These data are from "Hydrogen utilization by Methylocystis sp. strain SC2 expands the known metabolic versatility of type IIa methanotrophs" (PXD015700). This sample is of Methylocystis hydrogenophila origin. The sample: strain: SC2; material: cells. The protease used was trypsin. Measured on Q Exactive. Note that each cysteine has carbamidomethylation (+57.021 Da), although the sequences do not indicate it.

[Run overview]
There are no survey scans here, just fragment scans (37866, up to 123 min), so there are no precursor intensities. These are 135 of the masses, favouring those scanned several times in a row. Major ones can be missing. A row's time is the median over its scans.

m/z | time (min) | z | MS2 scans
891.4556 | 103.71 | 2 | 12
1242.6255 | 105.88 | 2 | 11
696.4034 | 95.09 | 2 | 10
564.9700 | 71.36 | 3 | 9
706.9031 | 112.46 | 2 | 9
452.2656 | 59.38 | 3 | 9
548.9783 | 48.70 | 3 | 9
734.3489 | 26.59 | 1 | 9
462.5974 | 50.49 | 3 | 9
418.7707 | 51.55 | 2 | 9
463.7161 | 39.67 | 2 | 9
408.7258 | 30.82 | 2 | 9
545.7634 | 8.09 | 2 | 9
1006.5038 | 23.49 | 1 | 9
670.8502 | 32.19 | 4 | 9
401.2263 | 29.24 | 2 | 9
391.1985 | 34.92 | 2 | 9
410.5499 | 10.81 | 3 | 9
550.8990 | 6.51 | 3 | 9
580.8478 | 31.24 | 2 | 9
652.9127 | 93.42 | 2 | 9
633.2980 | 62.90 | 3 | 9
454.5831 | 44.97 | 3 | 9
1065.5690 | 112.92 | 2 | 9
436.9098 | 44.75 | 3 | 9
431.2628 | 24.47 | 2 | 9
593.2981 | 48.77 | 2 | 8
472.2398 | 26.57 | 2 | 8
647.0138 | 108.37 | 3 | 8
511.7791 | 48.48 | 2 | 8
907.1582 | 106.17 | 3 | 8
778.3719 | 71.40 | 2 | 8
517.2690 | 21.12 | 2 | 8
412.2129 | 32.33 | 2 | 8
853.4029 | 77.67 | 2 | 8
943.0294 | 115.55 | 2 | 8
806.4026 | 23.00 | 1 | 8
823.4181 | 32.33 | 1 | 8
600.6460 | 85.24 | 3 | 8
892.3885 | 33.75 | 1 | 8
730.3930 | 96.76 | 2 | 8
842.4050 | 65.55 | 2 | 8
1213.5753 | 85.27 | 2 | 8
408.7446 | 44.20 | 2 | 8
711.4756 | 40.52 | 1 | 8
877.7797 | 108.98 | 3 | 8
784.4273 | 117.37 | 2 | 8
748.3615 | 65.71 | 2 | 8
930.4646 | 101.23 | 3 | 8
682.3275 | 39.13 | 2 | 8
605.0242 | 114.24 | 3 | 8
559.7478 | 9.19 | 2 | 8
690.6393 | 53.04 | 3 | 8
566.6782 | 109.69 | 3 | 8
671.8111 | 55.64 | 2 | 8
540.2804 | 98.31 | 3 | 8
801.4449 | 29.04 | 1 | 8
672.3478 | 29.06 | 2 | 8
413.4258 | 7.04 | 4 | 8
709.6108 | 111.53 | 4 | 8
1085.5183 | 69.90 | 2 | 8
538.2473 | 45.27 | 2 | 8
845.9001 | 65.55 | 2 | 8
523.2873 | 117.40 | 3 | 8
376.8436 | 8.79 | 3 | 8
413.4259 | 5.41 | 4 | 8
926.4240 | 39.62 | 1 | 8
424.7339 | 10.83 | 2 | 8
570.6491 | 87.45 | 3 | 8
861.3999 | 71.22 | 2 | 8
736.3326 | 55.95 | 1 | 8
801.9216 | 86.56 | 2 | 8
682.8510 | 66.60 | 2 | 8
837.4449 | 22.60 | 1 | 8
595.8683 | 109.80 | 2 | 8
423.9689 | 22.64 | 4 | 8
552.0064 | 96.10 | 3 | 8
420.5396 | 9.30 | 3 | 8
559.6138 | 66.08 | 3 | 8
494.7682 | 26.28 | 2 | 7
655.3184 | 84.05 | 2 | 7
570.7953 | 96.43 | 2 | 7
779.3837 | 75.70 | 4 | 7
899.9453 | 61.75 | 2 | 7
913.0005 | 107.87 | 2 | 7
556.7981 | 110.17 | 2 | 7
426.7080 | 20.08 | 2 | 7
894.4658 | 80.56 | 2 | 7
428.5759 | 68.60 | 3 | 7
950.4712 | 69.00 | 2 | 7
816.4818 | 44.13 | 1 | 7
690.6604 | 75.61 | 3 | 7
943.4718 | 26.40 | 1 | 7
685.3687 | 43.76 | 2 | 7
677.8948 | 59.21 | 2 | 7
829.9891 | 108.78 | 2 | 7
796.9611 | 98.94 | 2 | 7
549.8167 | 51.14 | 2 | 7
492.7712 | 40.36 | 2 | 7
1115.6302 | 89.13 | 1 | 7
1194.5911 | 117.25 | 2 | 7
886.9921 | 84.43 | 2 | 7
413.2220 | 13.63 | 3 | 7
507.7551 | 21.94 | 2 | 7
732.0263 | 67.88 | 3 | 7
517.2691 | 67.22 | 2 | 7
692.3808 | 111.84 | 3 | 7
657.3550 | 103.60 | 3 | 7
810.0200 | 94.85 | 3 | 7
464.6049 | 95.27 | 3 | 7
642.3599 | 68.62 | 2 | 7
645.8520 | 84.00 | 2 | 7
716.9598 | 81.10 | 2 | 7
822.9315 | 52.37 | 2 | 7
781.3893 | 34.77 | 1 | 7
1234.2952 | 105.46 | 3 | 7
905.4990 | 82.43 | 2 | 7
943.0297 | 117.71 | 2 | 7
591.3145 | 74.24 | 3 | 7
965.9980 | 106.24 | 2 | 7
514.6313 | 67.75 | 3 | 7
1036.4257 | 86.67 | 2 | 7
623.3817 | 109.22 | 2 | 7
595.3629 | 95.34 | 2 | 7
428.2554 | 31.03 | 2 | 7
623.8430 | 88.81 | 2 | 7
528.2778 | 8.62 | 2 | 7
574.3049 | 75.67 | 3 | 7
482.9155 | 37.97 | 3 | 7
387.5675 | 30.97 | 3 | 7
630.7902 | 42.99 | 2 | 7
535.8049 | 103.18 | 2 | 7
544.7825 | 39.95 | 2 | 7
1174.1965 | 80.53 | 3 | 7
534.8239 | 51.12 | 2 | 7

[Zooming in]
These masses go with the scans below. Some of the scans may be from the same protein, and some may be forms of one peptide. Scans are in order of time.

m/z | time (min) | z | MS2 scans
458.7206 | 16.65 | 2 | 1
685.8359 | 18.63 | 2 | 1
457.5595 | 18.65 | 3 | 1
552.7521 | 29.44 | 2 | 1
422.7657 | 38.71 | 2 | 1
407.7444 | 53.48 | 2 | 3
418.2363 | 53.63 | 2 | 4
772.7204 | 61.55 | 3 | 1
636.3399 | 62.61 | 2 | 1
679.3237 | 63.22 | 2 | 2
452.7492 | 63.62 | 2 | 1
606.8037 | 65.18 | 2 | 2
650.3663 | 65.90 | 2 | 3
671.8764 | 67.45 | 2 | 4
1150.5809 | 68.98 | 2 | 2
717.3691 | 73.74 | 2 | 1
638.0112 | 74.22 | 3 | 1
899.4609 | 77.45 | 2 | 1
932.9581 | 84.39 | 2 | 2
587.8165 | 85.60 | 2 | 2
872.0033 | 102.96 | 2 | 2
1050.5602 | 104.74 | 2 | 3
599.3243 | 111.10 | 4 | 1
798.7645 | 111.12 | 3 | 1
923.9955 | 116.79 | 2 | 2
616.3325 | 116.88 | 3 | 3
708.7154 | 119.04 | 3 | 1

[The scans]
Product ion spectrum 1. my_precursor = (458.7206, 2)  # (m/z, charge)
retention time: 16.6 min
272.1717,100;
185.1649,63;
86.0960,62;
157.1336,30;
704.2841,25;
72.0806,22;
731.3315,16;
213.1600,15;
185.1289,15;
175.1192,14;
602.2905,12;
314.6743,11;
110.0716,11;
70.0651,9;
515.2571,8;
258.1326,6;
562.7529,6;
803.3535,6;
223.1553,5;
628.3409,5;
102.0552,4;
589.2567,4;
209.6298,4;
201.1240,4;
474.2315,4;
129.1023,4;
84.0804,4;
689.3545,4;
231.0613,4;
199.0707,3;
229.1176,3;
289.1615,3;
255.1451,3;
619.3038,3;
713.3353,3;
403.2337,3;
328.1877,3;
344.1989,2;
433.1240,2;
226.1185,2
Fragment matches:
m/z 70.07: imm(P)
m/z 72.08: imm(V)
m/z 86.10: imm(L/I)
m/z 175.12: y1
m/z 185.16: a2
m/z 213.16: b2
m/z 231.06: DD internal
m/z 255.15: y2-17
m/z 272.17: y2
m/z 328.19: b3
m/z 433.12: DDSD internal
m/z 474.23: y4
m/z 589.26: y5
m/z 704.28: y6
m/z 803.35: y7
Peptide: LVDDSDPR
Assignment confidence: 0.99
Source protein: dTDP-4-dehydrorhamnose reductase (rfbD, A0ABX6EK70, Methylocystis rosea)

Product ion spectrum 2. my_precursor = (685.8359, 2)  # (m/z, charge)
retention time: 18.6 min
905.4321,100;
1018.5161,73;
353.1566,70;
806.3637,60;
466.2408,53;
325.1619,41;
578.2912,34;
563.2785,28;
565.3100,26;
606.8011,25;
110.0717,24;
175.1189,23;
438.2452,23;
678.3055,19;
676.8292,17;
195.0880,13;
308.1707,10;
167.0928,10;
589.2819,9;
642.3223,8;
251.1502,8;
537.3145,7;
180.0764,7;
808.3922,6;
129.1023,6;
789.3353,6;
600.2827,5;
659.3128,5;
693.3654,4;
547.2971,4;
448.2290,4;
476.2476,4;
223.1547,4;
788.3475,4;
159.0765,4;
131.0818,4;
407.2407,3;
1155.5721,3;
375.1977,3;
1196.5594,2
Fragment matches:
m/z 110.07: imm(H)
m/z 131.08: a2
m/z 159.08: b2
m/z 167.09: GH-28 internal
m/z 175.12: y1
m/z 195.09: GH internal
m/z 223.15: HL-28 internal
m/z 251.15: HL internal
m/z 308.17: GHL internal
m/z 325.16: a4
m/z 353.16: b4
m/z 375.20: y3
m/z 407.24: GHLV internal
m/z 438.25: a5
m/z 448.23: b5-18
m/z 466.24: b5
m/z 476.25: y4
m/z 537.31: a6
m/z 547.30: b6-18
m/z 563.28: y5
m/z 565.31: b6
m/z 578.29: y10^2+
m/z 606.80: y11^2+
m/z 642.32: y12^2+
m/z 676.83: precursor-18^2+
m/z 678.31: y6
m/z 693.37: b7
m/z 788.35: y7-18
m/z 789.34: y7-17
m/z 806.36: y7
m/z 808.39: b8
m/z 905.43: y8
m/z 1018.52: y9
m/z 1155.57: y10
m/z 1196.56: b12
Peptide: SAGHLVQDSTAER
Assignment confidence: 0.99
Source protein: non-specific serine/threonine protein kinase (EHO51_14945, A0A3G8M8V4, Methylocystis rosea)

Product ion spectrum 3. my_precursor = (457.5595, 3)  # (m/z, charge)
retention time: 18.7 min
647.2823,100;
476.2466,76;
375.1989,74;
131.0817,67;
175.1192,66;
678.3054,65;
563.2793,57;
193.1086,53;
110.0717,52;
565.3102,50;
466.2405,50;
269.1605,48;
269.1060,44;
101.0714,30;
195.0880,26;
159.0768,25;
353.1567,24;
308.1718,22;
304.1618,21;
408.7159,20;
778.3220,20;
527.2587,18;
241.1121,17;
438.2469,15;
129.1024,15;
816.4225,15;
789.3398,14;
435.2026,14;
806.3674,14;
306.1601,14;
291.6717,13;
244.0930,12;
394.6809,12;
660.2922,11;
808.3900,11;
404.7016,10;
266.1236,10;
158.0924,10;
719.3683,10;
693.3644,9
Same neutral mass as scan 2, in a different charge state and at about the same time. Shared peaks include scan 2's b7, b8, y1, y3, y4, y5, y6 and y7.
Fragment matches:
m/z 101.07: imm(Q)
m/z 110.07: imm(H)
m/z 131.08: a2
m/z 158.09: y1-17
m/z 159.08: b2
m/z 175.12: y1
m/z 195.09: GH internal
m/z 244.09: QD internal
m/z 266.12: AGH internal
m/z 304.16: y2
m/z 308.17: GHL internal
m/z 353.16: b4
m/z 375.20: y3
m/z 394.68: y7-18^2+
m/z 404.70: b8^2+
m/z 438.25: a5
m/z 466.24: b5
m/z 476.25: y4
m/z 563.28: y5
m/z 565.31: b6
m/z 660.29: y6-18
m/z 678.31: y6
m/z 693.36: b7
m/z 789.34: y7-17
m/z 806.37: y7
m/z 808.39: b8
Peptide: SAGHLVQDSTAER
Assignment confidence: 0.99
Source protein: non-specific serine/threonine protein kinase (EHO51_14945, A0A3G8M8V4, Methylocystis rosea)

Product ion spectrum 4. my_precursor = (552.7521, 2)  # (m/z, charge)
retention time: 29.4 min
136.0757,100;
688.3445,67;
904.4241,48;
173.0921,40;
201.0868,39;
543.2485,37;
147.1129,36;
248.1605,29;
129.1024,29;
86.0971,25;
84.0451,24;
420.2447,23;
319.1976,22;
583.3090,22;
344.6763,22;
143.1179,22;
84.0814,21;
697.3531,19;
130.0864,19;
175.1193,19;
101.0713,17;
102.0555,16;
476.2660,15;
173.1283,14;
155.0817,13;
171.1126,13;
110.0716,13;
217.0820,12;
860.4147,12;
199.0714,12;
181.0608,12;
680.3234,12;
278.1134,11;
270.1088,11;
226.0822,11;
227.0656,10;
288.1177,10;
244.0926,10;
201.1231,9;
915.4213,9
Fragment matches:
m/z 84.05: imm(E-18)
m/z 102.06: imm(E)
m/z 173.09: a2
m/z 175.12: y1
m/z 201.09: b2
m/z 270.11: b3-18
m/z 288.12: b3
m/z 344.68: y6^2+
m/z 476.27: y4
m/z 688.34: y6
m/z 904.42: y8
Peptide: AESEPDVAMR
Assignment confidence: 0.99
Source protein: dTDP-4-dehydrorhamnose reductase (rfbD, A0ABX6EK70, Methylocystis rosea)

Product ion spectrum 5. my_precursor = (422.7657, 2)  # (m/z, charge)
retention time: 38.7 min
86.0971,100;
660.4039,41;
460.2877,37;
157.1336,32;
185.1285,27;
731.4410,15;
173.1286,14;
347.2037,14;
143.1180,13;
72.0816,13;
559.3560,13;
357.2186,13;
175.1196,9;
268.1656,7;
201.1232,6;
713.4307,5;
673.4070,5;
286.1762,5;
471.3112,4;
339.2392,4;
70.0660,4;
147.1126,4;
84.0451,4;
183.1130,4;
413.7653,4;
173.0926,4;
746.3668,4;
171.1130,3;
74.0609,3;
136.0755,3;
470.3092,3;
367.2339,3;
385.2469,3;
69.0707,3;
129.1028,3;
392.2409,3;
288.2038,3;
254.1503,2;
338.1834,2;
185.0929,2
Fragment matches:
m/z 72.08: imm(V)
m/z 74.06: imm(T)
m/z 86.10: imm(L/I)
m/z 157.13: a2
m/z 173.09: AT internal
m/z 173.13: TV-28 internal
m/z 175.12: y1
m/z 183.11: TV-18 internal
m/z 185.13: b2
m/z 201.12: TV internal
m/z 268.17: b3-18
m/z 286.18: b3
m/z 347.20: y3
m/z 357.22: y7-18^2+
m/z 367.23: b4-18
m/z 385.25: b4
m/z 413.77: precursor-18^2+
m/z 460.29: y4
m/z 559.36: y5
m/z 660.40: y6
m/z 713.43: y7-18
m/z 731.44: y7
Peptide: IATVLATR
Assignment confidence: 0.99
Source protein: LPS-assembly lipoprotein (EHO51_02545, A0A3G8M1Z0, Methylocystis rosea)

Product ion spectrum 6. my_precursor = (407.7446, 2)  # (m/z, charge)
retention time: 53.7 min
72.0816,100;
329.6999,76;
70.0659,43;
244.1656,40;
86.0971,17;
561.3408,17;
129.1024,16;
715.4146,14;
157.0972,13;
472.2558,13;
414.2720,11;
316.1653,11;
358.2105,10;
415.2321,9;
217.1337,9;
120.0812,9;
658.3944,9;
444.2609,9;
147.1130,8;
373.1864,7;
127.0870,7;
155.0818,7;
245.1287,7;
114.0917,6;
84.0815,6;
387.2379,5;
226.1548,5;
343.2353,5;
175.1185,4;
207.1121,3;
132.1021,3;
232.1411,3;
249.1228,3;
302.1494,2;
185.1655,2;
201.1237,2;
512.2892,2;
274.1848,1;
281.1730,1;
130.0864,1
Fragment matches:
m/z 70.07: imm(P)
m/z 72.08: imm(V)
m/z 84.08: imm(K-17)
m/z 120.08: imm(F)
m/z 127.09: GP-28 internal
m/z 129.10: a2
m/z 130.09: y1-17
m/z 147.11: y1
m/z 155.08: GP internal
m/z 157.10: b2
m/z 217.13: PF-28 internal
m/z 226.15: a3
m/z 244.17: y2
m/z 245.13: PF internal
m/z 281.17: y5^2+
m/z 302.15: GPF internal
m/z 316.17: PFA internal
m/z 329.70: y6^2+
m/z 343.24: y3
m/z 358.21: y7^2+
m/z 373.19: GPFA internal
m/z 414.27: y4
m/z 415.23: PFAV internal
m/z 444.26: a5
m/z 472.26: b5
m/z 512.29: PFAVP internal
m/z 561.34: y5
m/z 658.39: y6
m/z 715.41: y7
Peptide: VGPFAVPK
Assignment confidence: 0.99
Source protein: 3-oxoacyl-[acyl-carrier-protein] synthase 1 (EHO51_13860, A0A3G8M7Y8, Methylocystis rosea)

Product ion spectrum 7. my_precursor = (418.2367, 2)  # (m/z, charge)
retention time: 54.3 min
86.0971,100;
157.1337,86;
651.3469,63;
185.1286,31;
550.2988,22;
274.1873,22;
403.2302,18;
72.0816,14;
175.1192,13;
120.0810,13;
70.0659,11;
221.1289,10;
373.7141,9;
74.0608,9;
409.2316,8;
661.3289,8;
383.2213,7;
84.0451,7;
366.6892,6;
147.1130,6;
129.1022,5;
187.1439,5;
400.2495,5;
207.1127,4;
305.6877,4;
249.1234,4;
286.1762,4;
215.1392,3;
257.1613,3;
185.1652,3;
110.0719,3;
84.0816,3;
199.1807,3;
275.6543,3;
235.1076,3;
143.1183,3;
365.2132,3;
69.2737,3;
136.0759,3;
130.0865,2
Fragment matches:
m/z 72.08: imm(V)
m/z 74.06: imm(T)
m/z 84.05: imm(E-18)
m/z 86.10: imm(L/I)
m/z 120.08: imm(F)
m/z 157.13: a2
m/z 175.12: y1
m/z 185.13: b2
m/z 187.14: LT-28 internal
m/z 215.14: LT internal
m/z 221.13: TF-28 internal
m/z 249.12: TF internal
m/z 257.16: y2-17
m/z 274.19: y2
m/z 275.65: y4^2+
m/z 286.18: b3
m/z 373.71: y6-18^2+
m/z 403.23: y3
m/z 409.23: precursor-18^2+
m/z 550.30: y4
m/z 651.35: y5
Peptide: ALTFEVR
Assignment confidence: 0.98
Source protein: OmpA family protein (F7D13_08610, A0ABX6EHC2, Methylocystis rosea)

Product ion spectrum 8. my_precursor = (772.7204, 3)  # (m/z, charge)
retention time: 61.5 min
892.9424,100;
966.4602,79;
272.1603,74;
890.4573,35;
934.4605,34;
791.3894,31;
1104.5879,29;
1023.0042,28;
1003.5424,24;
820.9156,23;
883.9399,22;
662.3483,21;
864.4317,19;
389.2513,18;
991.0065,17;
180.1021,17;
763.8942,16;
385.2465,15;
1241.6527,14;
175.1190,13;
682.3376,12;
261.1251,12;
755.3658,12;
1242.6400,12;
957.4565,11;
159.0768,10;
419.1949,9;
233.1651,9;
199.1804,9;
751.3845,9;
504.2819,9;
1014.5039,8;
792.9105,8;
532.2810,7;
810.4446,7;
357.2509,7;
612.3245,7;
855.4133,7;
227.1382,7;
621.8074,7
Fragment matches:
m/z 159.08: b2
m/z 175.12: y1
m/z 261.13: IM[Oxidation] internal
m/z 272.16: b3
m/z 357.25: a4
m/z 385.25: b4
m/z 389.25: y3
m/z 504.28: y4
m/z 532.28: b5
m/z 612.32: y11-18^2+
m/z 662.35: y6
m/z 682.34: y20^3+
m/z 751.38: precursor-64^3+
m/z 763.89: y14^2+
m/z 791.39: y7
m/z 820.92: y16^2+
m/z 864.43: y17^2+
m/z 883.94: y18-18^2+
m/z 890.46: y8
m/z 892.94: y18^2+
m/z 934.46: y19-64^2+
m/z 957.46: y19-18^2+
m/z 966.46: y19^2+
m/z 991.01: y20-64^2+
m/z 1003.54: y9
m/z 1023.00: y20^2+
m/z 1104.59: y10
m/z 1241.65: y11
Peptide: TGIIM[Oxidation]GSGGPSTHTLVESADITR
Assignment confidence: 0.99
Source protein: 3-oxoacyl-[acyl-carrier-protein] synthase 1 (EHO51_13860, A0A3G8M7Y8, Methylocystis rosea)

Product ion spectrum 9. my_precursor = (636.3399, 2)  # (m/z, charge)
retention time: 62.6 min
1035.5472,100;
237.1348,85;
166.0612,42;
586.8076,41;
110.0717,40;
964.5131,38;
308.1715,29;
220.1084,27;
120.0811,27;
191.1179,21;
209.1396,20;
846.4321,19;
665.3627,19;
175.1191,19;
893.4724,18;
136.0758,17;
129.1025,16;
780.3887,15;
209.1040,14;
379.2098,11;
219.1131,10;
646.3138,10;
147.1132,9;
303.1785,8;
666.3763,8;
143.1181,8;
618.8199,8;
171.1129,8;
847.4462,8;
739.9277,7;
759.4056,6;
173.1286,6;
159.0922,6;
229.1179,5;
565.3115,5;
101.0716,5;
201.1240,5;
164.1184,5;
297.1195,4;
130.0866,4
Fragment matches:
m/z 110.07: imm(H)
m/z 120.08: imm(F)
m/z 175.12: y1
m/z 201.12: LD-28 internal
m/z 209.10: HA internal
m/z 209.14: a2
m/z 229.12: LD internal
m/z 237.13: b2
m/z 308.17: b3
m/z 379.21: b4
m/z 586.81: y10^2+
m/z 665.36: y5
m/z 780.39: y6
m/z 893.47: y7
m/z 964.51: y8
m/z 1035.55: y9
Peptide: VHAALDTFLER
Assignment confidence: 0.99
Source protein: non-specific serine/threonine protein kinase (EHO51_14945, A0A3G8M8V4, Methylocystis rosea)

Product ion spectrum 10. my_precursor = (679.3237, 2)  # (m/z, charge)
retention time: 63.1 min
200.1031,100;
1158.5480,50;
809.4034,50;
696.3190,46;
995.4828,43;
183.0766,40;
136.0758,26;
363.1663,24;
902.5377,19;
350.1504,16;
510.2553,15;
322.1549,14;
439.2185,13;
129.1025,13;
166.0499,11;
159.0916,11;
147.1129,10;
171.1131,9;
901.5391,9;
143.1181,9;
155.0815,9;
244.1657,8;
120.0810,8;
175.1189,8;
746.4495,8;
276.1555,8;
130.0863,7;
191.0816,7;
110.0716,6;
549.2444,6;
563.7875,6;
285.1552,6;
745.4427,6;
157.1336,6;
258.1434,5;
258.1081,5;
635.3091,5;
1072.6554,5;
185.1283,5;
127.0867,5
Fragment matches:
m/z 129.10: y1-18
m/z 130.09: y1-17
m/z 136.08: imm(Y)
m/z 143.12: LG-28 internal
m/z 147.11: y1
m/z 159.09: imm(W)
m/z 171.11: LG internal
m/z 183.08: b2-17
m/z 200.10: b2
m/z 258.11: GEA internal
m/z 258.14: y2-18
m/z 276.16: y2
m/z 322.15: YW-28 internal
m/z 350.15: YW internal
m/z 363.17: b3
m/z 439.22: y3
m/z 510.26: y4
m/z 549.24: b4
m/z 696.32: y6
m/z 809.40: y7
m/z 995.48: y8
m/z 1158.55: y9
Peptide: AQYWLGEAYEK
Assignment confidence: 0.99
Source protein: non-specific serine/threonine protein kinase (EHO51_14945, A0A3G8M8V4, Methylocystis rosea)

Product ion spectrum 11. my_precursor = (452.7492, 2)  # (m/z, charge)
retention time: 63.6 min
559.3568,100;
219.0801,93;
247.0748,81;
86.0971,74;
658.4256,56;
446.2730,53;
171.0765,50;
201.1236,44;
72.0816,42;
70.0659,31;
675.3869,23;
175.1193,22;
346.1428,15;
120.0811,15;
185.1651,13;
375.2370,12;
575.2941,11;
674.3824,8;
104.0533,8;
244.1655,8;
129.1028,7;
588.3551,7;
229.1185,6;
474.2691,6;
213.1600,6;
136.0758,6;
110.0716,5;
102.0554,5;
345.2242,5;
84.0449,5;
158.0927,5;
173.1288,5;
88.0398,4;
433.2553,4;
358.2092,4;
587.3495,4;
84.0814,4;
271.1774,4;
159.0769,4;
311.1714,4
Fragment matches:
m/z 72.08: imm(V)
m/z 86.10: imm(L/I)
m/z 88.04: a1
m/z 104.05: imm(M)
m/z 158.09: y1-17
m/z 159.08: AS internal
m/z 173.13: SL-28 internal
m/z 175.12: y1
m/z 185.17: VL-28 internal
m/z 201.12: SL internal
m/z 213.16: VL internal
m/z 219.08: a2
m/z 247.07: b2
m/z 271.18: y2-17
m/z 346.14: b3
m/z 358.21: y3-17
m/z 375.24: y3
m/z 446.27: y4
m/z 559.36: y5
m/z 658.43: y6
Peptide: DMVLASLR
Assignment confidence: 0.99
Source protein: dTDP-4-dehydrorhamnose reductase (rfbD, A0ABX6EK70, Methylocystis rosea)

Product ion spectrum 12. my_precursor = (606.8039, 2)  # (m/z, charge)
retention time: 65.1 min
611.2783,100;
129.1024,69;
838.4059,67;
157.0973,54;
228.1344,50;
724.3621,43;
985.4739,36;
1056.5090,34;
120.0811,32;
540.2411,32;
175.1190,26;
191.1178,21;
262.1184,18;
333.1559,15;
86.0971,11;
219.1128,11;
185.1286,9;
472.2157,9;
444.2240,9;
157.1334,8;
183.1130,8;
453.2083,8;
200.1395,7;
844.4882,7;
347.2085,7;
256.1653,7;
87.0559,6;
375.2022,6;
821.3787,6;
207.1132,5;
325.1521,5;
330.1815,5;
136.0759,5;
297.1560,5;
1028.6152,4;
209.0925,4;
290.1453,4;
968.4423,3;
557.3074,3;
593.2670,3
Fragment matches:
m/z 86.10: imm(L/I)
m/z 87.06: imm(N)
m/z 120.08: imm(F)
m/z 136.08: imm(Y)
m/z 175.12: y1
m/z 290.15: y2
m/z 333.16: AFN internal
m/z 453.21: y3
m/z 540.24: y4
m/z 593.27: y5-18
m/z 611.28: y5
Peptide: GIAFNVASYDR
Assignment confidence: 0.75
Source protein: LPS-assembly lipoprotein (EHO51_02545, A0A3G8M1Z0, Methylocystis rosea), if the peptide is right

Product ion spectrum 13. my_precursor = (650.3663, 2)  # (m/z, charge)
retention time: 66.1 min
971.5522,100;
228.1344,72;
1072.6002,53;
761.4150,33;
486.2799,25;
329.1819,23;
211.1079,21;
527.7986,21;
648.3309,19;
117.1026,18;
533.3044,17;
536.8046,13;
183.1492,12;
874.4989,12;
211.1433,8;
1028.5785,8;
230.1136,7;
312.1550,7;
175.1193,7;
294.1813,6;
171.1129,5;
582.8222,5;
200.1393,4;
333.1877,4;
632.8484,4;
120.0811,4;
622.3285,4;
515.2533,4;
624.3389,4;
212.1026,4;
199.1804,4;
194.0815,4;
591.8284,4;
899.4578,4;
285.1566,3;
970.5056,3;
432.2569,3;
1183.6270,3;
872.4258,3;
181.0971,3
Fragment matches:
m/z 175.12: y1
m/z 183.15: PI-28 internal
m/z 200.14: a2
m/z 211.11: b2-17
m/z 211.14: PI internal
m/z 212.10: QT-18 internal
m/z 228.13: b2
m/z 230.11: QT internal
m/z 312.16: b3-17
m/z 329.18: b3
m/z 333.19: y3
m/z 432.26: y4
m/z 486.28: y9^2+
m/z 527.80: y10-18^2+
m/z 533.30: y5
m/z 536.80: y10^2+
m/z 591.83: y11-18^2+
m/z 648.33: y6
m/z 761.42: y7
m/z 874.50: y8
m/z 971.55: y9
m/z 1072.60: y10
m/z 1183.63: y11-17
Peptide: VQTPILDTVTGR
Assignment confidence: 0.99
Source protein: LPS-assembly lipoprotein (EHO51_02545, A0A3G8M1Z0, Methylocystis rosea)

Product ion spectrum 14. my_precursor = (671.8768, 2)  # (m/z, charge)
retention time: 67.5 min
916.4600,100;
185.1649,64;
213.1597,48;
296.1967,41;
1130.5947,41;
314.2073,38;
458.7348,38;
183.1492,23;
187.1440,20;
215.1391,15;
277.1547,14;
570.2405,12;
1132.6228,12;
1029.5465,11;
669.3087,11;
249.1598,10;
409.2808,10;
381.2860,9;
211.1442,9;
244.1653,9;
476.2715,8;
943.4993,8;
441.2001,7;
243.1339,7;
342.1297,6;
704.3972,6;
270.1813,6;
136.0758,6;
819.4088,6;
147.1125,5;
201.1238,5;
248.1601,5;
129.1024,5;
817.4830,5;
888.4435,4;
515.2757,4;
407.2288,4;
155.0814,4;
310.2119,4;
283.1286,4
Fragment matches:
m/z 129.10: y1-18
m/z 147.11: y1
m/z 183.15: IP-28 internal
m/z 185.16: a2
m/z 187.14: TI-28 internal
m/z 201.12: VT internal
m/z 211.14: IP internal
m/z 213.16: b2
m/z 215.14: TI internal
m/z 248.16: y2
m/z 296.20: b3-18
m/z 314.21: b3
m/z 342.13: PDE internal
m/z 409.28: b4-18
m/z 441.20: PDEV internal
m/z 458.73: y8^2+
m/z 476.27: y4
m/z 515.28: y9^2+
m/z 570.24: PDEVE internal
m/z 669.31: PDEVEV internal
m/z 819.41: y7
m/z 916.46: y8
m/z 1029.55: y9
m/z 1130.59: y10
Peptide: LVTIPDEVEVTK
Assignment confidence: 0.99
Source protein: LPS-assembly lipoprotein (EHO51_02545, A0A3G8M1Z0, Methylocystis rosea)

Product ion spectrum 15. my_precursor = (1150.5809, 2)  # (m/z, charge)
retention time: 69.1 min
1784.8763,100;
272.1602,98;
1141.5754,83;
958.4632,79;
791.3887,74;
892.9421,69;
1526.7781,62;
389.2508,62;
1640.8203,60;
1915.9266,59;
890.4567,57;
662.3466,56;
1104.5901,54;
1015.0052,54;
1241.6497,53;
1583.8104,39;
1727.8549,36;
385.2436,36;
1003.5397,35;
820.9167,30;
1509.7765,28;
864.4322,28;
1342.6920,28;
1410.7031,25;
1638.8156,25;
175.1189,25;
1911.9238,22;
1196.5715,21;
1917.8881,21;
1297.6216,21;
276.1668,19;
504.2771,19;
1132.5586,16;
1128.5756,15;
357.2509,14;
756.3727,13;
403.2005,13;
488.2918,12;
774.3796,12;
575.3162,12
Against scan 8, this peptide measures about 15.99 Da lighter. Shared peaks include scan 8's y7, y8, y9, y10, y11, y16^2+, y17^2+ and y18^2+. Moved by the same mass, divided by the ion's charge: scan 8's y20^2+ to 1015.01.
Fragment matches:
m/z 175.12: y1
m/z 272.16: b3
m/z 276.17: y2
m/z 357.25: a4
m/z 385.24: b4
m/z 389.25: y3
m/z 504.28: y4
m/z 575.32: y5
m/z 662.35: y6
m/z 756.37: b9-18
m/z 774.38: b9
m/z 791.39: y7
m/z 820.92: y16^2+
m/z 864.43: y17^2+
m/z 890.46: y8
m/z 892.94: y18^2+
m/z 958.46: b11
m/z 1003.54: y9
m/z 1015.01: y20^2+
m/z 1104.59: y10
m/z 1141.58: precursor-18^2+
m/z 1196.57: b13
m/z 1241.65: y11
m/z 1297.62: b14
m/z 1342.69: y12
m/z 1410.70: b15
m/z 1509.78: b16
m/z 1526.78: y14
m/z 1583.81: y15
m/z 1638.82: b17
m/z 1640.82: y16
m/z 1727.85: y17
m/z 1784.88: y18
m/z 1911.92: b20
m/z 1915.93: y19
Peptide: TGIIMGSGGPSTHTLVESADITR
Assignment confidence: 0.99
Source protein: 3-oxoacyl-[acyl-carrier-protein] synthase 1 (EHO51_13860, A0A3G8M7Y8, Methylocystis rosea)

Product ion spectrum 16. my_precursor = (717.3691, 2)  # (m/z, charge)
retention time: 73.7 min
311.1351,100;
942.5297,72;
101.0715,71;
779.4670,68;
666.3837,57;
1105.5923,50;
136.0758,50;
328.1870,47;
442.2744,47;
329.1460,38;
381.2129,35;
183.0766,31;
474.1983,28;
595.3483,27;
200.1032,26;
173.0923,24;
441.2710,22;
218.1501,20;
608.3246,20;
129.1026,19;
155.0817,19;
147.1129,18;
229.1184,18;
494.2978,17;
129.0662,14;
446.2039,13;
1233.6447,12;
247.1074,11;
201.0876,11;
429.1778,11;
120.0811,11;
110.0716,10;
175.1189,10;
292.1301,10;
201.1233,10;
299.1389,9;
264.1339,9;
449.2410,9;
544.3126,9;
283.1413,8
Fragment matches:
m/z 101.07: imm(Q)
m/z 129.10: y1-18
m/z 136.08: imm(Y)
m/z 147.11: y1
m/z 173.09: a2
m/z 183.08: b2-18
m/z 200.10: AQ internal
m/z 201.09: b2
m/z 201.12: y2-17
m/z 218.15: y2
m/z 264.13: QY-28 internal
m/z 292.13: QY internal
m/z 311.14: b3-18
m/z 329.15: b3
m/z 381.21: y3
m/z 449.24: YLAT internal
m/z 474.20: b4-18
m/z 494.30: y4
m/z 595.35: y5
m/z 608.32: y10-18^2+
m/z 666.38: y6
m/z 779.47: y7
m/z 942.53: y8
m/z 1105.59: y9
m/z 1233.64: y10
Peptide: EAQYYLATLYAK
Assignment confidence: 0.99
Source protein: non-specific serine/threonine protein kinase (EHO51_14945, A0A3G8M8V4, Methylocystis rosea)

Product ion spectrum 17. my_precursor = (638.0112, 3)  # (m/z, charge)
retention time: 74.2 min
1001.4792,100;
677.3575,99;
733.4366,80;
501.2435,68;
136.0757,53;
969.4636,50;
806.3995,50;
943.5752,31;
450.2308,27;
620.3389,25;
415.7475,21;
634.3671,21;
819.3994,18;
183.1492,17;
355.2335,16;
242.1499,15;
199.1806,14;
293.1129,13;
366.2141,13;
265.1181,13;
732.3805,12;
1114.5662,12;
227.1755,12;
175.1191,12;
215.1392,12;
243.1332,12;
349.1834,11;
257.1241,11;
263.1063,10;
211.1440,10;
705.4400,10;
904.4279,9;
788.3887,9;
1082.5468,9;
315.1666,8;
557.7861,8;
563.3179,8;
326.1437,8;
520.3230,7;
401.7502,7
Fragment matches:
m/z 136.08: imm(Y)
m/z 175.12: y1
m/z 183.15: PI-28 internal
m/z 211.14: PI internal
m/z 215.14: LT internal
m/z 265.12: YE-28 internal
m/z 293.11: YE internal
m/z 349.18: y3
m/z 415.75: b8^2+
m/z 450.23: y4
m/z 520.32: b5
m/z 563.32: y5
m/z 620.34: y6
m/z 634.37: b6
m/z 677.36: y7
m/z 705.44: a7
m/z 733.44: b7
m/z 788.39: y8-18
m/z 806.40: y8
m/z 943.58: b9
m/z 969.46: y9
m/z 1082.55: y10
Peptide: VLGHLNVPIYEGGLTSSR
Assignment confidence: 0.99
Source protein: TolC family outer membrane protein (F7D13_09170, A0ABX6EHD0, Methylocystis rosea)

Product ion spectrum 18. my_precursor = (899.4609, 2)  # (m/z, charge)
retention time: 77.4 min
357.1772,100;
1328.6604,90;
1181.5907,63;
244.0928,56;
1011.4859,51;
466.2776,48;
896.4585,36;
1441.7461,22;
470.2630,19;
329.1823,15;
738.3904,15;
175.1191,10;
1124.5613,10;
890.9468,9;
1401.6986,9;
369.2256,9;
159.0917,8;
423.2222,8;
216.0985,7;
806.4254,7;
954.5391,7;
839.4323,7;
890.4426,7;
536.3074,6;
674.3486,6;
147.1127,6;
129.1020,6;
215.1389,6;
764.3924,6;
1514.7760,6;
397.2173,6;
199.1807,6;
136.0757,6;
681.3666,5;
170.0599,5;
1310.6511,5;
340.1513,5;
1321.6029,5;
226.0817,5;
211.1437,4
Fragment matches:
m/z 175.12: y1
m/z 216.10: a2
m/z 226.08: b2-18
m/z 244.09: b2
m/z 329.18: a3
m/z 340.15: b3-17
m/z 357.18: b3
m/z 369.23: y3
m/z 466.28: y4
m/z 470.26: b4
m/z 674.35: b6
m/z 681.37: y6
m/z 738.39: y7
m/z 839.43: y8
m/z 890.95: precursor-17^2+
m/z 896.46: y9
m/z 1011.49: y10
m/z 1124.56: y11
m/z 1181.59: y12
m/z 1310.65: y13-18
m/z 1328.66: y13
m/z 1441.75: y14
Peptide: NELIFGLN[Deamidated]GTGSQPPPR
Assignment confidence: 0.99
Source protein: LPS-assembly lipoprotein (EHO51_02545, A0A3G8M1Z0, Methylocystis rosea)

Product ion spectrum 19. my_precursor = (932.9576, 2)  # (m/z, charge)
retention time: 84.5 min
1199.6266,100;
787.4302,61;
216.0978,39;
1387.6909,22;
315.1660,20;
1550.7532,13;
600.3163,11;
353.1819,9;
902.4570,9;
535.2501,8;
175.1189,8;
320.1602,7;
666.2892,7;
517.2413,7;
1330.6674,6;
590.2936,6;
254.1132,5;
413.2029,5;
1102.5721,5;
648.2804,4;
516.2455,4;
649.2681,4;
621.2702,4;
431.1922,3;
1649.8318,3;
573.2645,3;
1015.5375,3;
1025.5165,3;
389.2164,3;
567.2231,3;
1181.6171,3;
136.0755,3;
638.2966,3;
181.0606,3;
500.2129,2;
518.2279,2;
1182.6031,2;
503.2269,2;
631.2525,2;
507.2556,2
Fragment matches:
m/z 136.08: imm(Y)
m/z 175.12: y1
m/z 216.10: b2
m/z 315.17: b3
m/z 320.16: VYG internal
m/z 389.22: y3
m/z 413.20: PSLD internal
m/z 507.26: a5
m/z 517.24: b5-18
m/z 518.23: b5-17
m/z 535.25: b5
m/z 600.32: y11^2+
m/z 638.30: a6
m/z 648.28: b6-18
m/z 649.27: b6-17
m/z 666.29: b6
m/z 787.43: y7
m/z 902.46: y8
m/z 1015.54: y9
m/z 1102.57: y10
m/z 1181.62: y11-18
m/z 1182.60: y11-17
m/z 1199.63: y11
m/z 1330.67: y12
m/z 1387.69: y13
m/z 1550.75: y14
m/z 1649.83: y15
Peptide: SQVYGMPSLDPSTIVDR
Assignment confidence: 0.99
Source protein: 3-oxoacyl-[acyl-carrier-protein] synthase 1 (EHO51_13860, A0A3G8M7Y8, Methylocystis rosea)

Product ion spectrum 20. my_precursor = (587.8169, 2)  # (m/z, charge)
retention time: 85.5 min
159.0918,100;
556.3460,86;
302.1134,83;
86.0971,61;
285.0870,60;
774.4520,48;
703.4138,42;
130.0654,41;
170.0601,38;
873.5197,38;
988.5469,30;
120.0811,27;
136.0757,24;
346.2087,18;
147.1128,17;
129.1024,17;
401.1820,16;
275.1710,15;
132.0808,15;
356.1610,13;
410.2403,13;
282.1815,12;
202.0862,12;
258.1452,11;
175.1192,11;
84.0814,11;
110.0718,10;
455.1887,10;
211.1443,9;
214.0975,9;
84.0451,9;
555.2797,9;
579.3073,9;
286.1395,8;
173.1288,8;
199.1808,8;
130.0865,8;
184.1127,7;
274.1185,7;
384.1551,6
Fragment matches:
m/z 84.05: imm(Q-17)
m/z 84.08: imm(K-17)
m/z 86.10: imm(L/I)
m/z 120.08: imm(F)
m/z 129.10: y1-18
m/z 130.09: y1-17
m/z 147.11: y1
m/z 159.09: imm(W)
m/z 211.14: PL internal
m/z 258.15: y2-17
m/z 274.12: a2
m/z 275.17: y2
m/z 282.18: PLA internal
m/z 286.14: DVA internal
m/z 302.11: b2
m/z 346.21: y3
m/z 401.18: b3
m/z 410.24: PLAQ internal
m/z 556.35: y5
m/z 579.31: precursor-17^2+
m/z 703.41: y6
m/z 774.45: y7
m/z 873.52: y8
m/z 988.55: y9
Peptide: WDVAFPLAQK
Assignment confidence: 0.99
Source protein: non-specific serine/threonine protein kinase (EHO51_14945, A0A3G8M8V4, Methylocystis rosea)

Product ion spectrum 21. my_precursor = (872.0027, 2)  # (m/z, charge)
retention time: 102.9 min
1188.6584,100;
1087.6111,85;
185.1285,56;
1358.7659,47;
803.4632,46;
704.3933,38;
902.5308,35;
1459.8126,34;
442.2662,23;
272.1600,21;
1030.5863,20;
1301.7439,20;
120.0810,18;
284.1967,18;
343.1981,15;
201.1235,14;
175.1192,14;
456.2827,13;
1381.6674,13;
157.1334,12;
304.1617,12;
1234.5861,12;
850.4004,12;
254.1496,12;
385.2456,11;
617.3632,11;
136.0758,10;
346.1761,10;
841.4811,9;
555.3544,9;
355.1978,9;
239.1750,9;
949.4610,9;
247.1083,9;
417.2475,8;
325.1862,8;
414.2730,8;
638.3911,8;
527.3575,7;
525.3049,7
Fragment matches:
m/z 157.13: a2
m/z 175.12: y1
m/z 185.13: b2
m/z 201.12: VT internal
m/z 254.15: AVT-18 internal
m/z 272.16: AVT internal
m/z 284.20: b3
m/z 304.16: y2
m/z 385.25: b4
m/z 414.27: a5
m/z 417.25: y3
m/z 442.27: b5
m/z 527.36: a6
m/z 555.35: b6
m/z 617.36: y5
m/z 638.39: b7-18
m/z 704.39: y6
m/z 803.46: y7
m/z 841.48: b9
m/z 902.53: y8
m/z 1030.59: y9
m/z 1087.61: y10
m/z 1188.66: y11
m/z 1301.74: y12
m/z 1358.77: y13
m/z 1459.81: y14
Peptide: IAVTGLTGQVVSSLIER
Assignment confidence: 0.99
Source protein: dTDP-4-dehydrorhamnose reductase (rfbD, A0ABX6EK70, Methylocystis rosea)

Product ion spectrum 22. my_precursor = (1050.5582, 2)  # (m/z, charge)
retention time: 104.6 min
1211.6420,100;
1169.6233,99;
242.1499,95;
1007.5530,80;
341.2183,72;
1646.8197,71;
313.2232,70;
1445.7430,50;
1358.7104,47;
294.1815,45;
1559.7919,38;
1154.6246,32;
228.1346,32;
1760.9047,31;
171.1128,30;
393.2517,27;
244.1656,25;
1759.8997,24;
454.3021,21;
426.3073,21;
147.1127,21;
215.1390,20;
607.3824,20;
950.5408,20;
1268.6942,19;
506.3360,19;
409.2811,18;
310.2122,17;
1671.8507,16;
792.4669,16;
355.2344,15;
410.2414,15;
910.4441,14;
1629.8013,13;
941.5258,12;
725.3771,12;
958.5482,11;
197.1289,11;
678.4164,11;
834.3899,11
Fragment matches:
m/z 147.11: y1
m/z 171.11: b2
m/z 197.13: TL-18 internal
m/z 215.14: TL internal
m/z 228.13: GAV internal
m/z 242.15: b3
m/z 294.18: y2
m/z 313.22: a4
m/z 341.22: b4
m/z 393.25: y3
m/z 426.31: a5
m/z 454.30: b5
m/z 506.34: y4
m/z 607.38: y5
m/z 678.42: y6
m/z 725.38: b8-17
m/z 792.47: y7
m/z 1007.55: y10
m/z 1154.62: y11
m/z 1211.64: y12
m/z 1358.71: y13
m/z 1445.74: y14
m/z 1559.79: y15
m/z 1629.80: y16-17
m/z 1646.82: y16
m/z 1759.90: y17
m/z 1760.90: y17 13C
Peptide: LGAVLSNSFGFGGTNATLVFK
Assignment confidence: 0.99
Source protein: 3-oxoacyl-[acyl-carrier-protein] synthase 1 (EHO51_13860, A0A3G8M7Y8, Methylocystis rosea)

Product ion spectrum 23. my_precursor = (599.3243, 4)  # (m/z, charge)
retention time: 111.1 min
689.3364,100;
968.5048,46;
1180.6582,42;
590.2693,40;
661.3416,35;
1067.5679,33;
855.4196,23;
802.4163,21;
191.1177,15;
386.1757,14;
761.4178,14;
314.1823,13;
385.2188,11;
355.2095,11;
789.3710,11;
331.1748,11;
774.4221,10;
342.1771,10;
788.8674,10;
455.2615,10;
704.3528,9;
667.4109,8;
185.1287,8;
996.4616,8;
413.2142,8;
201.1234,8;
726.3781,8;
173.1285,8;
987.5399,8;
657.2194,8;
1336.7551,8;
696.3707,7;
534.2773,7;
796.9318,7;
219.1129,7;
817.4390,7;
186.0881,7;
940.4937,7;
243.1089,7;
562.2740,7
Fragment matches:
m/z 185.13: IA internal
m/z 186.09: AGG internal
m/z 201.12: y2-17
m/z 243.11: GGAG internal
m/z 355.21: y3
m/z 386.18: b3
m/z 562.27: a5
m/z 590.27: b5
m/z 661.34: a6
m/z 689.34: b6
m/z 726.38: y6
m/z 761.42: y15^2+
m/z 774.42: a7
m/z 796.93: y16^2+
m/z 802.42: b7
m/z 855.42: y7
m/z 968.50: y8
m/z 1067.57: y9
m/z 1180.66: y10
m/z 1336.76: y12
Peptide: NRDGFVIAGGAGVLVLEELEHAK
Assignment confidence: 0.99
Source protein: 3-oxoacyl-[acyl-carrier-protein] synthase 1 (EHO51_13860, A0A3G8M7Y8, Methylocystis rosea)

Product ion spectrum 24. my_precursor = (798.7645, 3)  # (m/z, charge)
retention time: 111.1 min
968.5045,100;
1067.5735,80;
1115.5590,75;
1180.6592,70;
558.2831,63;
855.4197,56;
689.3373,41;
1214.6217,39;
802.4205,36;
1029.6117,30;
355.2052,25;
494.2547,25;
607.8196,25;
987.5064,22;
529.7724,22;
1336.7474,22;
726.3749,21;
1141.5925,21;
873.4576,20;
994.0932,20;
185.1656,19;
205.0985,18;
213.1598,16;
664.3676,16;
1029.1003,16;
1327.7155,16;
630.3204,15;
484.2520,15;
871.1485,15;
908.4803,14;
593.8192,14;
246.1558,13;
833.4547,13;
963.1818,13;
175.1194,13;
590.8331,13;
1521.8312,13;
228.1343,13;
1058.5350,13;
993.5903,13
The same neutral mass as scan 23, in a different charge state and at about the same time. Shared peaks include that scan's b7, y3, y6, y7, y8, y9, y10 and y12.
Fragment matches:
m/z 185.17: VI-28 internal
m/z 205.10: GF internal
m/z 213.16: VI internal
m/z 228.13: AGV internal
m/z 355.21: y3
m/z 484.25: y4
m/z 494.25: b10^2+
m/z 529.77: b11^2+
m/z 558.28: b12^2+
m/z 590.83: y10^2+
m/z 607.82: b13^2+
m/z 689.34: b6
m/z 726.37: y6
m/z 802.42: b7
m/z 855.42: y7
m/z 873.46: b8
m/z 968.50: y8
m/z 987.51: b10
m/z 1058.54: b11
m/z 1067.57: y9
m/z 1115.56: b12
m/z 1180.66: y10
m/z 1214.62: b13
m/z 1327.72: b14
m/z 1336.75: y12
m/z 1521.83: y15
Peptide: NRDGFVIAGGAGVLVLEELEHAK
Assignment confidence: 0.99
Source protein: 3-oxoacyl-[acyl-carrier-protein] synthase 1 (EHO51_13860, A0A3G8M7Y8, Methylocystis rosea)

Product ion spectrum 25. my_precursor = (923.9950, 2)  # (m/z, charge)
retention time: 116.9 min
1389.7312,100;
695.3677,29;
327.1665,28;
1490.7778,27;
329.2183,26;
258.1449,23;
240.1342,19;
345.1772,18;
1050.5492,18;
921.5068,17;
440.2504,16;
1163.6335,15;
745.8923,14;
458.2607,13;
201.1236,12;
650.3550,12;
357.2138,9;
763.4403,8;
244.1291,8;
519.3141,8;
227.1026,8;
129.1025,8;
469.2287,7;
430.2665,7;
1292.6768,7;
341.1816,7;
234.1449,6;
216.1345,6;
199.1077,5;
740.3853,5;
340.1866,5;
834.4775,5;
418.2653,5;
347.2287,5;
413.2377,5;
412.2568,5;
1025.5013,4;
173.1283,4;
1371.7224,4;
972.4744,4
Fragment matches:
m/z 129.10: y1-18
m/z 173.13: a2
m/z 199.11: TP internal
m/z 201.12: b2
m/z 216.13: y2-18
m/z 227.10: PE internal
m/z 234.14: y2
m/z 240.13: b3-18
m/z 244.13: SGV internal
m/z 258.14: b3
m/z 329.22: y3-18
m/z 340.19: PEI internal
m/z 345.18: SGVT internal
m/z 347.23: y3
m/z 357.21: b4
m/z 418.27: y4
m/z 430.27: a5
m/z 440.25: b5-18
m/z 458.26: b5
m/z 469.23: PEIE internal
m/z 519.31: y5
m/z 650.36: y6
m/z 695.37: y13^2+
m/z 745.89: y14^2+
m/z 763.44: y7
m/z 834.48: y8
m/z 921.51: y9
m/z 1050.55: y10
m/z 1163.63: y11
m/z 1292.68: y12
m/z 1371.72: y13-18
m/z 1389.73: y13
m/z 1490.78: y14
Peptide: ISGVTPEIESAIMTALSK
Assignment confidence: 0.99
Source protein: non-specific serine/threonine protein kinase (EHO51_14945, A0A3G8M8V4, Methylocystis rosea)

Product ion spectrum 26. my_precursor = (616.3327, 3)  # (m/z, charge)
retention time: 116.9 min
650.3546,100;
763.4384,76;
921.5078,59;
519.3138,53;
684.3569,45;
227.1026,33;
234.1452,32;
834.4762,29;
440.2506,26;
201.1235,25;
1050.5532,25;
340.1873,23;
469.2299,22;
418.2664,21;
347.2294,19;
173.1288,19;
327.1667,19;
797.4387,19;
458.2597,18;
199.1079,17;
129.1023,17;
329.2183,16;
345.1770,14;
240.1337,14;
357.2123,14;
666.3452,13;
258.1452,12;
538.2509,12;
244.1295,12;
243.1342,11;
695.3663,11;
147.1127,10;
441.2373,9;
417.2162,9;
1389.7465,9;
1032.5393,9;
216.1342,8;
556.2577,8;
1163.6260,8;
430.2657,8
The same neutral mass as scan 25, in a different charge state and at about the same time. Recurring here: that scan's y5, y6, y7, y8, y9, y10, y11 and y13^2+.
Fragment matches:
m/z 129.10: y1-18
m/z 147.11: y1
m/z 173.13: a2
m/z 199.11: TP internal
m/z 201.12: b2
m/z 216.13: y2-18
m/z 227.10: PE internal
m/z 234.15: y2
m/z 240.13: b3-18
m/z 243.13: EI internal
m/z 244.13: SGV internal
m/z 258.15: b3
m/z 329.22: y3-18
m/z 340.19: PEI internal
m/z 345.18: SGVT internal
m/z 347.23: y3
m/z 357.21: b4
m/z 417.22: AIMT internal
m/z 418.27: y4
m/z 430.27: a5
m/z 440.25: b5-18
m/z 441.24: TPEI internal
m/z 458.26: b5
m/z 469.23: PEIE internal
m/z 519.31: y5
m/z 556.26: PEIES internal
m/z 650.35: y6
m/z 666.35: b7-18
m/z 684.36: b7
m/z 695.37: y13^2+
m/z 763.44: y7
m/z 797.44: b8
m/z 834.48: y8
m/z 921.51: y9
m/z 1032.54: y10-18
m/z 1050.55: y10
m/z 1163.63: y11
Peptide: ISGVTPEIESAIMTALSK
Assignment confidence: 0.99
Source protein: non-specific serine/threonine protein kinase (EHO51_14945, A0A3G8M8V4, Methylocystis rosea)

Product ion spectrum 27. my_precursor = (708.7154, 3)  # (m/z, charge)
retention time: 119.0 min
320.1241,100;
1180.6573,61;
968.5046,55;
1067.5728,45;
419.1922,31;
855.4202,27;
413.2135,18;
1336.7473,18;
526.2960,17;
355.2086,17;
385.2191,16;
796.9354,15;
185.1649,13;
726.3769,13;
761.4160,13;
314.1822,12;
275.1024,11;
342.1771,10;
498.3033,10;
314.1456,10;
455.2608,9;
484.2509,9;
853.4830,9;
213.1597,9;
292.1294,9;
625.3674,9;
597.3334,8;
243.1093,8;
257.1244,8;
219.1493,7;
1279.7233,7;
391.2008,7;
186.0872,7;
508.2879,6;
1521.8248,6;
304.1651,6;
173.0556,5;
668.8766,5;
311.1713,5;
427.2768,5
Compared with scan 23, the neutral mass is about 270.14 Da lighter. The peaks in common include that scan's y6, y7, y8, y9, y10, y12, y15^2+ and y16^2+. Moved by the same mass: that scan's b5 to 320.12 (b3 here), b6 to 419.19 (b4 here).
Fragment matches:
m/z 173.06: b2
m/z 185.16: VI-28 internal
m/z 186.09: AGG internal
m/z 213.16: VI internal
m/z 243.11: GGAG internal
m/z 257.12: AGGA internal
m/z 292.13: a3
m/z 304.17: GFV internal
m/z 320.12: b3
m/z 355.21: y3
m/z 419.19: b4
m/z 484.25: y4
m/z 597.33: y5
m/z 668.88: y12^2+
m/z 726.38: y6
m/z 761.42: y15^2+
m/z 796.94: y16^2+
m/z 853.48: y17^2+
m/z 855.42: y7
m/z 968.50: y8
m/z 1067.57: y9
m/z 1180.66: y10
m/z 1279.72: y11
m/z 1336.75: y12
m/z 1521.82: y15
Peptide: DGFVIAGGAGVLVLEELEHAK
Assignment confidence: 0.99
Source protein: 3-oxoacyl-[acyl-carrier-protein] synthase 1 (EHO51_13860, A0A3G8M7Y8, Methylocystis rosea)

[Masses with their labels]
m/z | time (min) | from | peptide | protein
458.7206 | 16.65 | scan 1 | LVDDSDPR | rfbD
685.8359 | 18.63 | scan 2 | SAGHLVQDSTAER | non-specific serine/threonine protein kinase (A0A3G8M8V4)
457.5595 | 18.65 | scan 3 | SAGHLVQDSTAER | non-specific serine/threonine protein kinase (A0A3G8M8V4)
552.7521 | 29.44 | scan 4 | AESEPDVAMR | rfbD
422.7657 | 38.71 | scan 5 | IATVLATR | LPS-assembly lipoprotein (A0A3G8M1Z0)
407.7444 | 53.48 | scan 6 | VGPFAVPK | 3-oxoacyl-[acyl-carrier-protein] synthase 1 (A0A3G8M7Y8)
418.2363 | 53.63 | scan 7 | ALTFEVR | OmpA family protein (A0ABX6EHC2)
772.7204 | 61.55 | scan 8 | TGIIM[Oxidation]GSGGPSTHTLVESADITR | 3-oxoacyl-[acyl-carrier-protein] synthase 1 (A0A3G8M7Y8)
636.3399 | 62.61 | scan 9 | VHAALDTFLER | non-specific serine/threonine protein kinase (A0A3G8M8V4)
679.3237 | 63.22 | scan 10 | AQYWLGEAYEK | non-specific serine/threonine protein kinase (A0A3G8M8V4)
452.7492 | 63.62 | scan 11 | DMVLASLR | rfbD
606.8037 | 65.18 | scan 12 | GIAFNVASYDR (uncertain) | LPS-assembly lipoprotein (A0A3G8M1Z0), if the peptide is right
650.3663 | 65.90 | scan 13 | VQTPILDTVTGR | LPS-assembly lipoprotein (A0A3G8M1Z0)
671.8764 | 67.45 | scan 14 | LVTIPDEVEVTK | LPS-assembly lipoprotein (A0A3G8M1Z0)
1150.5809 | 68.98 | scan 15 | TGIIMGSGGPSTHTLVESADITR | 3-oxoacyl-[acyl-carrier-protein] synthase 1 (A0A3G8M7Y8)
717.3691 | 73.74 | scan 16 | EAQYYLATLYAK | non-specific serine/threonine protein kinase (A0A3G8M8V4)
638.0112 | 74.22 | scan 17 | VLGHLNVPIYEGGLTSSR | TolC family outer membrane protein (A0ABX6EHD0)
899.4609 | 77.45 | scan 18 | NELIFGLN[Deamidated]GTGSQPPPR | LPS-assembly lipoprotein (A0A3G8M1Z0)
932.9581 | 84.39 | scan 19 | SQVYGMPSLDPSTIVDR | 3-oxoacyl-[acyl-carrier-protein] synthase 1 (A0A3G8M7Y8)
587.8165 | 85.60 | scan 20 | WDVAFPLAQK | non-specific serine/threonine protein kinase (A0A3G8M8V4)
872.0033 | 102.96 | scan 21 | IAVTGLTGQVVSSLIER | rfbD
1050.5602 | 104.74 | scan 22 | LGAVLSNSFGFGGTNATLVFK | 3-oxoacyl-[acyl-carrier-protein] synthase 1 (A0A3G8M7Y8)
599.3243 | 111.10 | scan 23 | NRDGFVIAGGAGVLVLEELEHAK | 3-oxoacyl-[acyl-carrier-protein] synthase 1 (A0A3G8M7Y8)
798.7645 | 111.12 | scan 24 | NRDGFVIAGGAGVLVLEELEHAK | 3-oxoacyl-[acyl-carrier-protein] synthase 1 (A0A3G8M7Y8)
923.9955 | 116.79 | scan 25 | ISGVTPEIESAIMTALSK | non-specific serine/threonine protein kinase (A0A3G8M8V4)
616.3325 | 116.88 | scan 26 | ISGVTPEIESAIMTALSK | non-specific serine/threonine protein kinase (A0A3G8M8V4)
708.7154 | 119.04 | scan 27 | DGFVIAGGAGVLVLEELEHAK | 3-oxoacyl-[acyl-carrier-protein] synthase 1 (A0A3G8M7Y8)

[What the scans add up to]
- Scans 1, 4, 11 and 21: 4 peptides of dTDP-4-dehydrorhamnose reductase (rfbD, A0ABX6EK70, Methylocystis rosea). These scans cover residues 4-20, 41-48, 67-76 and 200-207 of its 293 residues.
- Scans 2, 3, 9, 10, 16, 20, 25 and 26: 6 peptides of non-specific serine/threonine protein kinase (EHO51_14945, A0A3G8M8V4, Methylocystis rosea). These scans cover residues 24-34, 234-251, 282-294, 427-436, 444-455 and 518-528 of its 569 residues.
- Scans 5, 13, 14 and 18: 4 peptides of LPS-assembly lipoprotein (EHO51_02545, A0A3G8M1Z0, Methylocystis rosea). These scans cover residues 58-74, 85-96, 110-121 and 162-169 of its 181 residues. Scan 12 may belong here too.
- Scans 6, 8, 15, 19, 22, 23, 24 and 27: 6 peptides of 3-oxoacyl-[acyl-carrier-protein] synthase 1 (EHO51_13860, A0A3G8M7Y8, Methylocystis rosea). These scans cover residues 46-62, 98-120, 127-134, 223-245 and 383-403 of its 407 residues.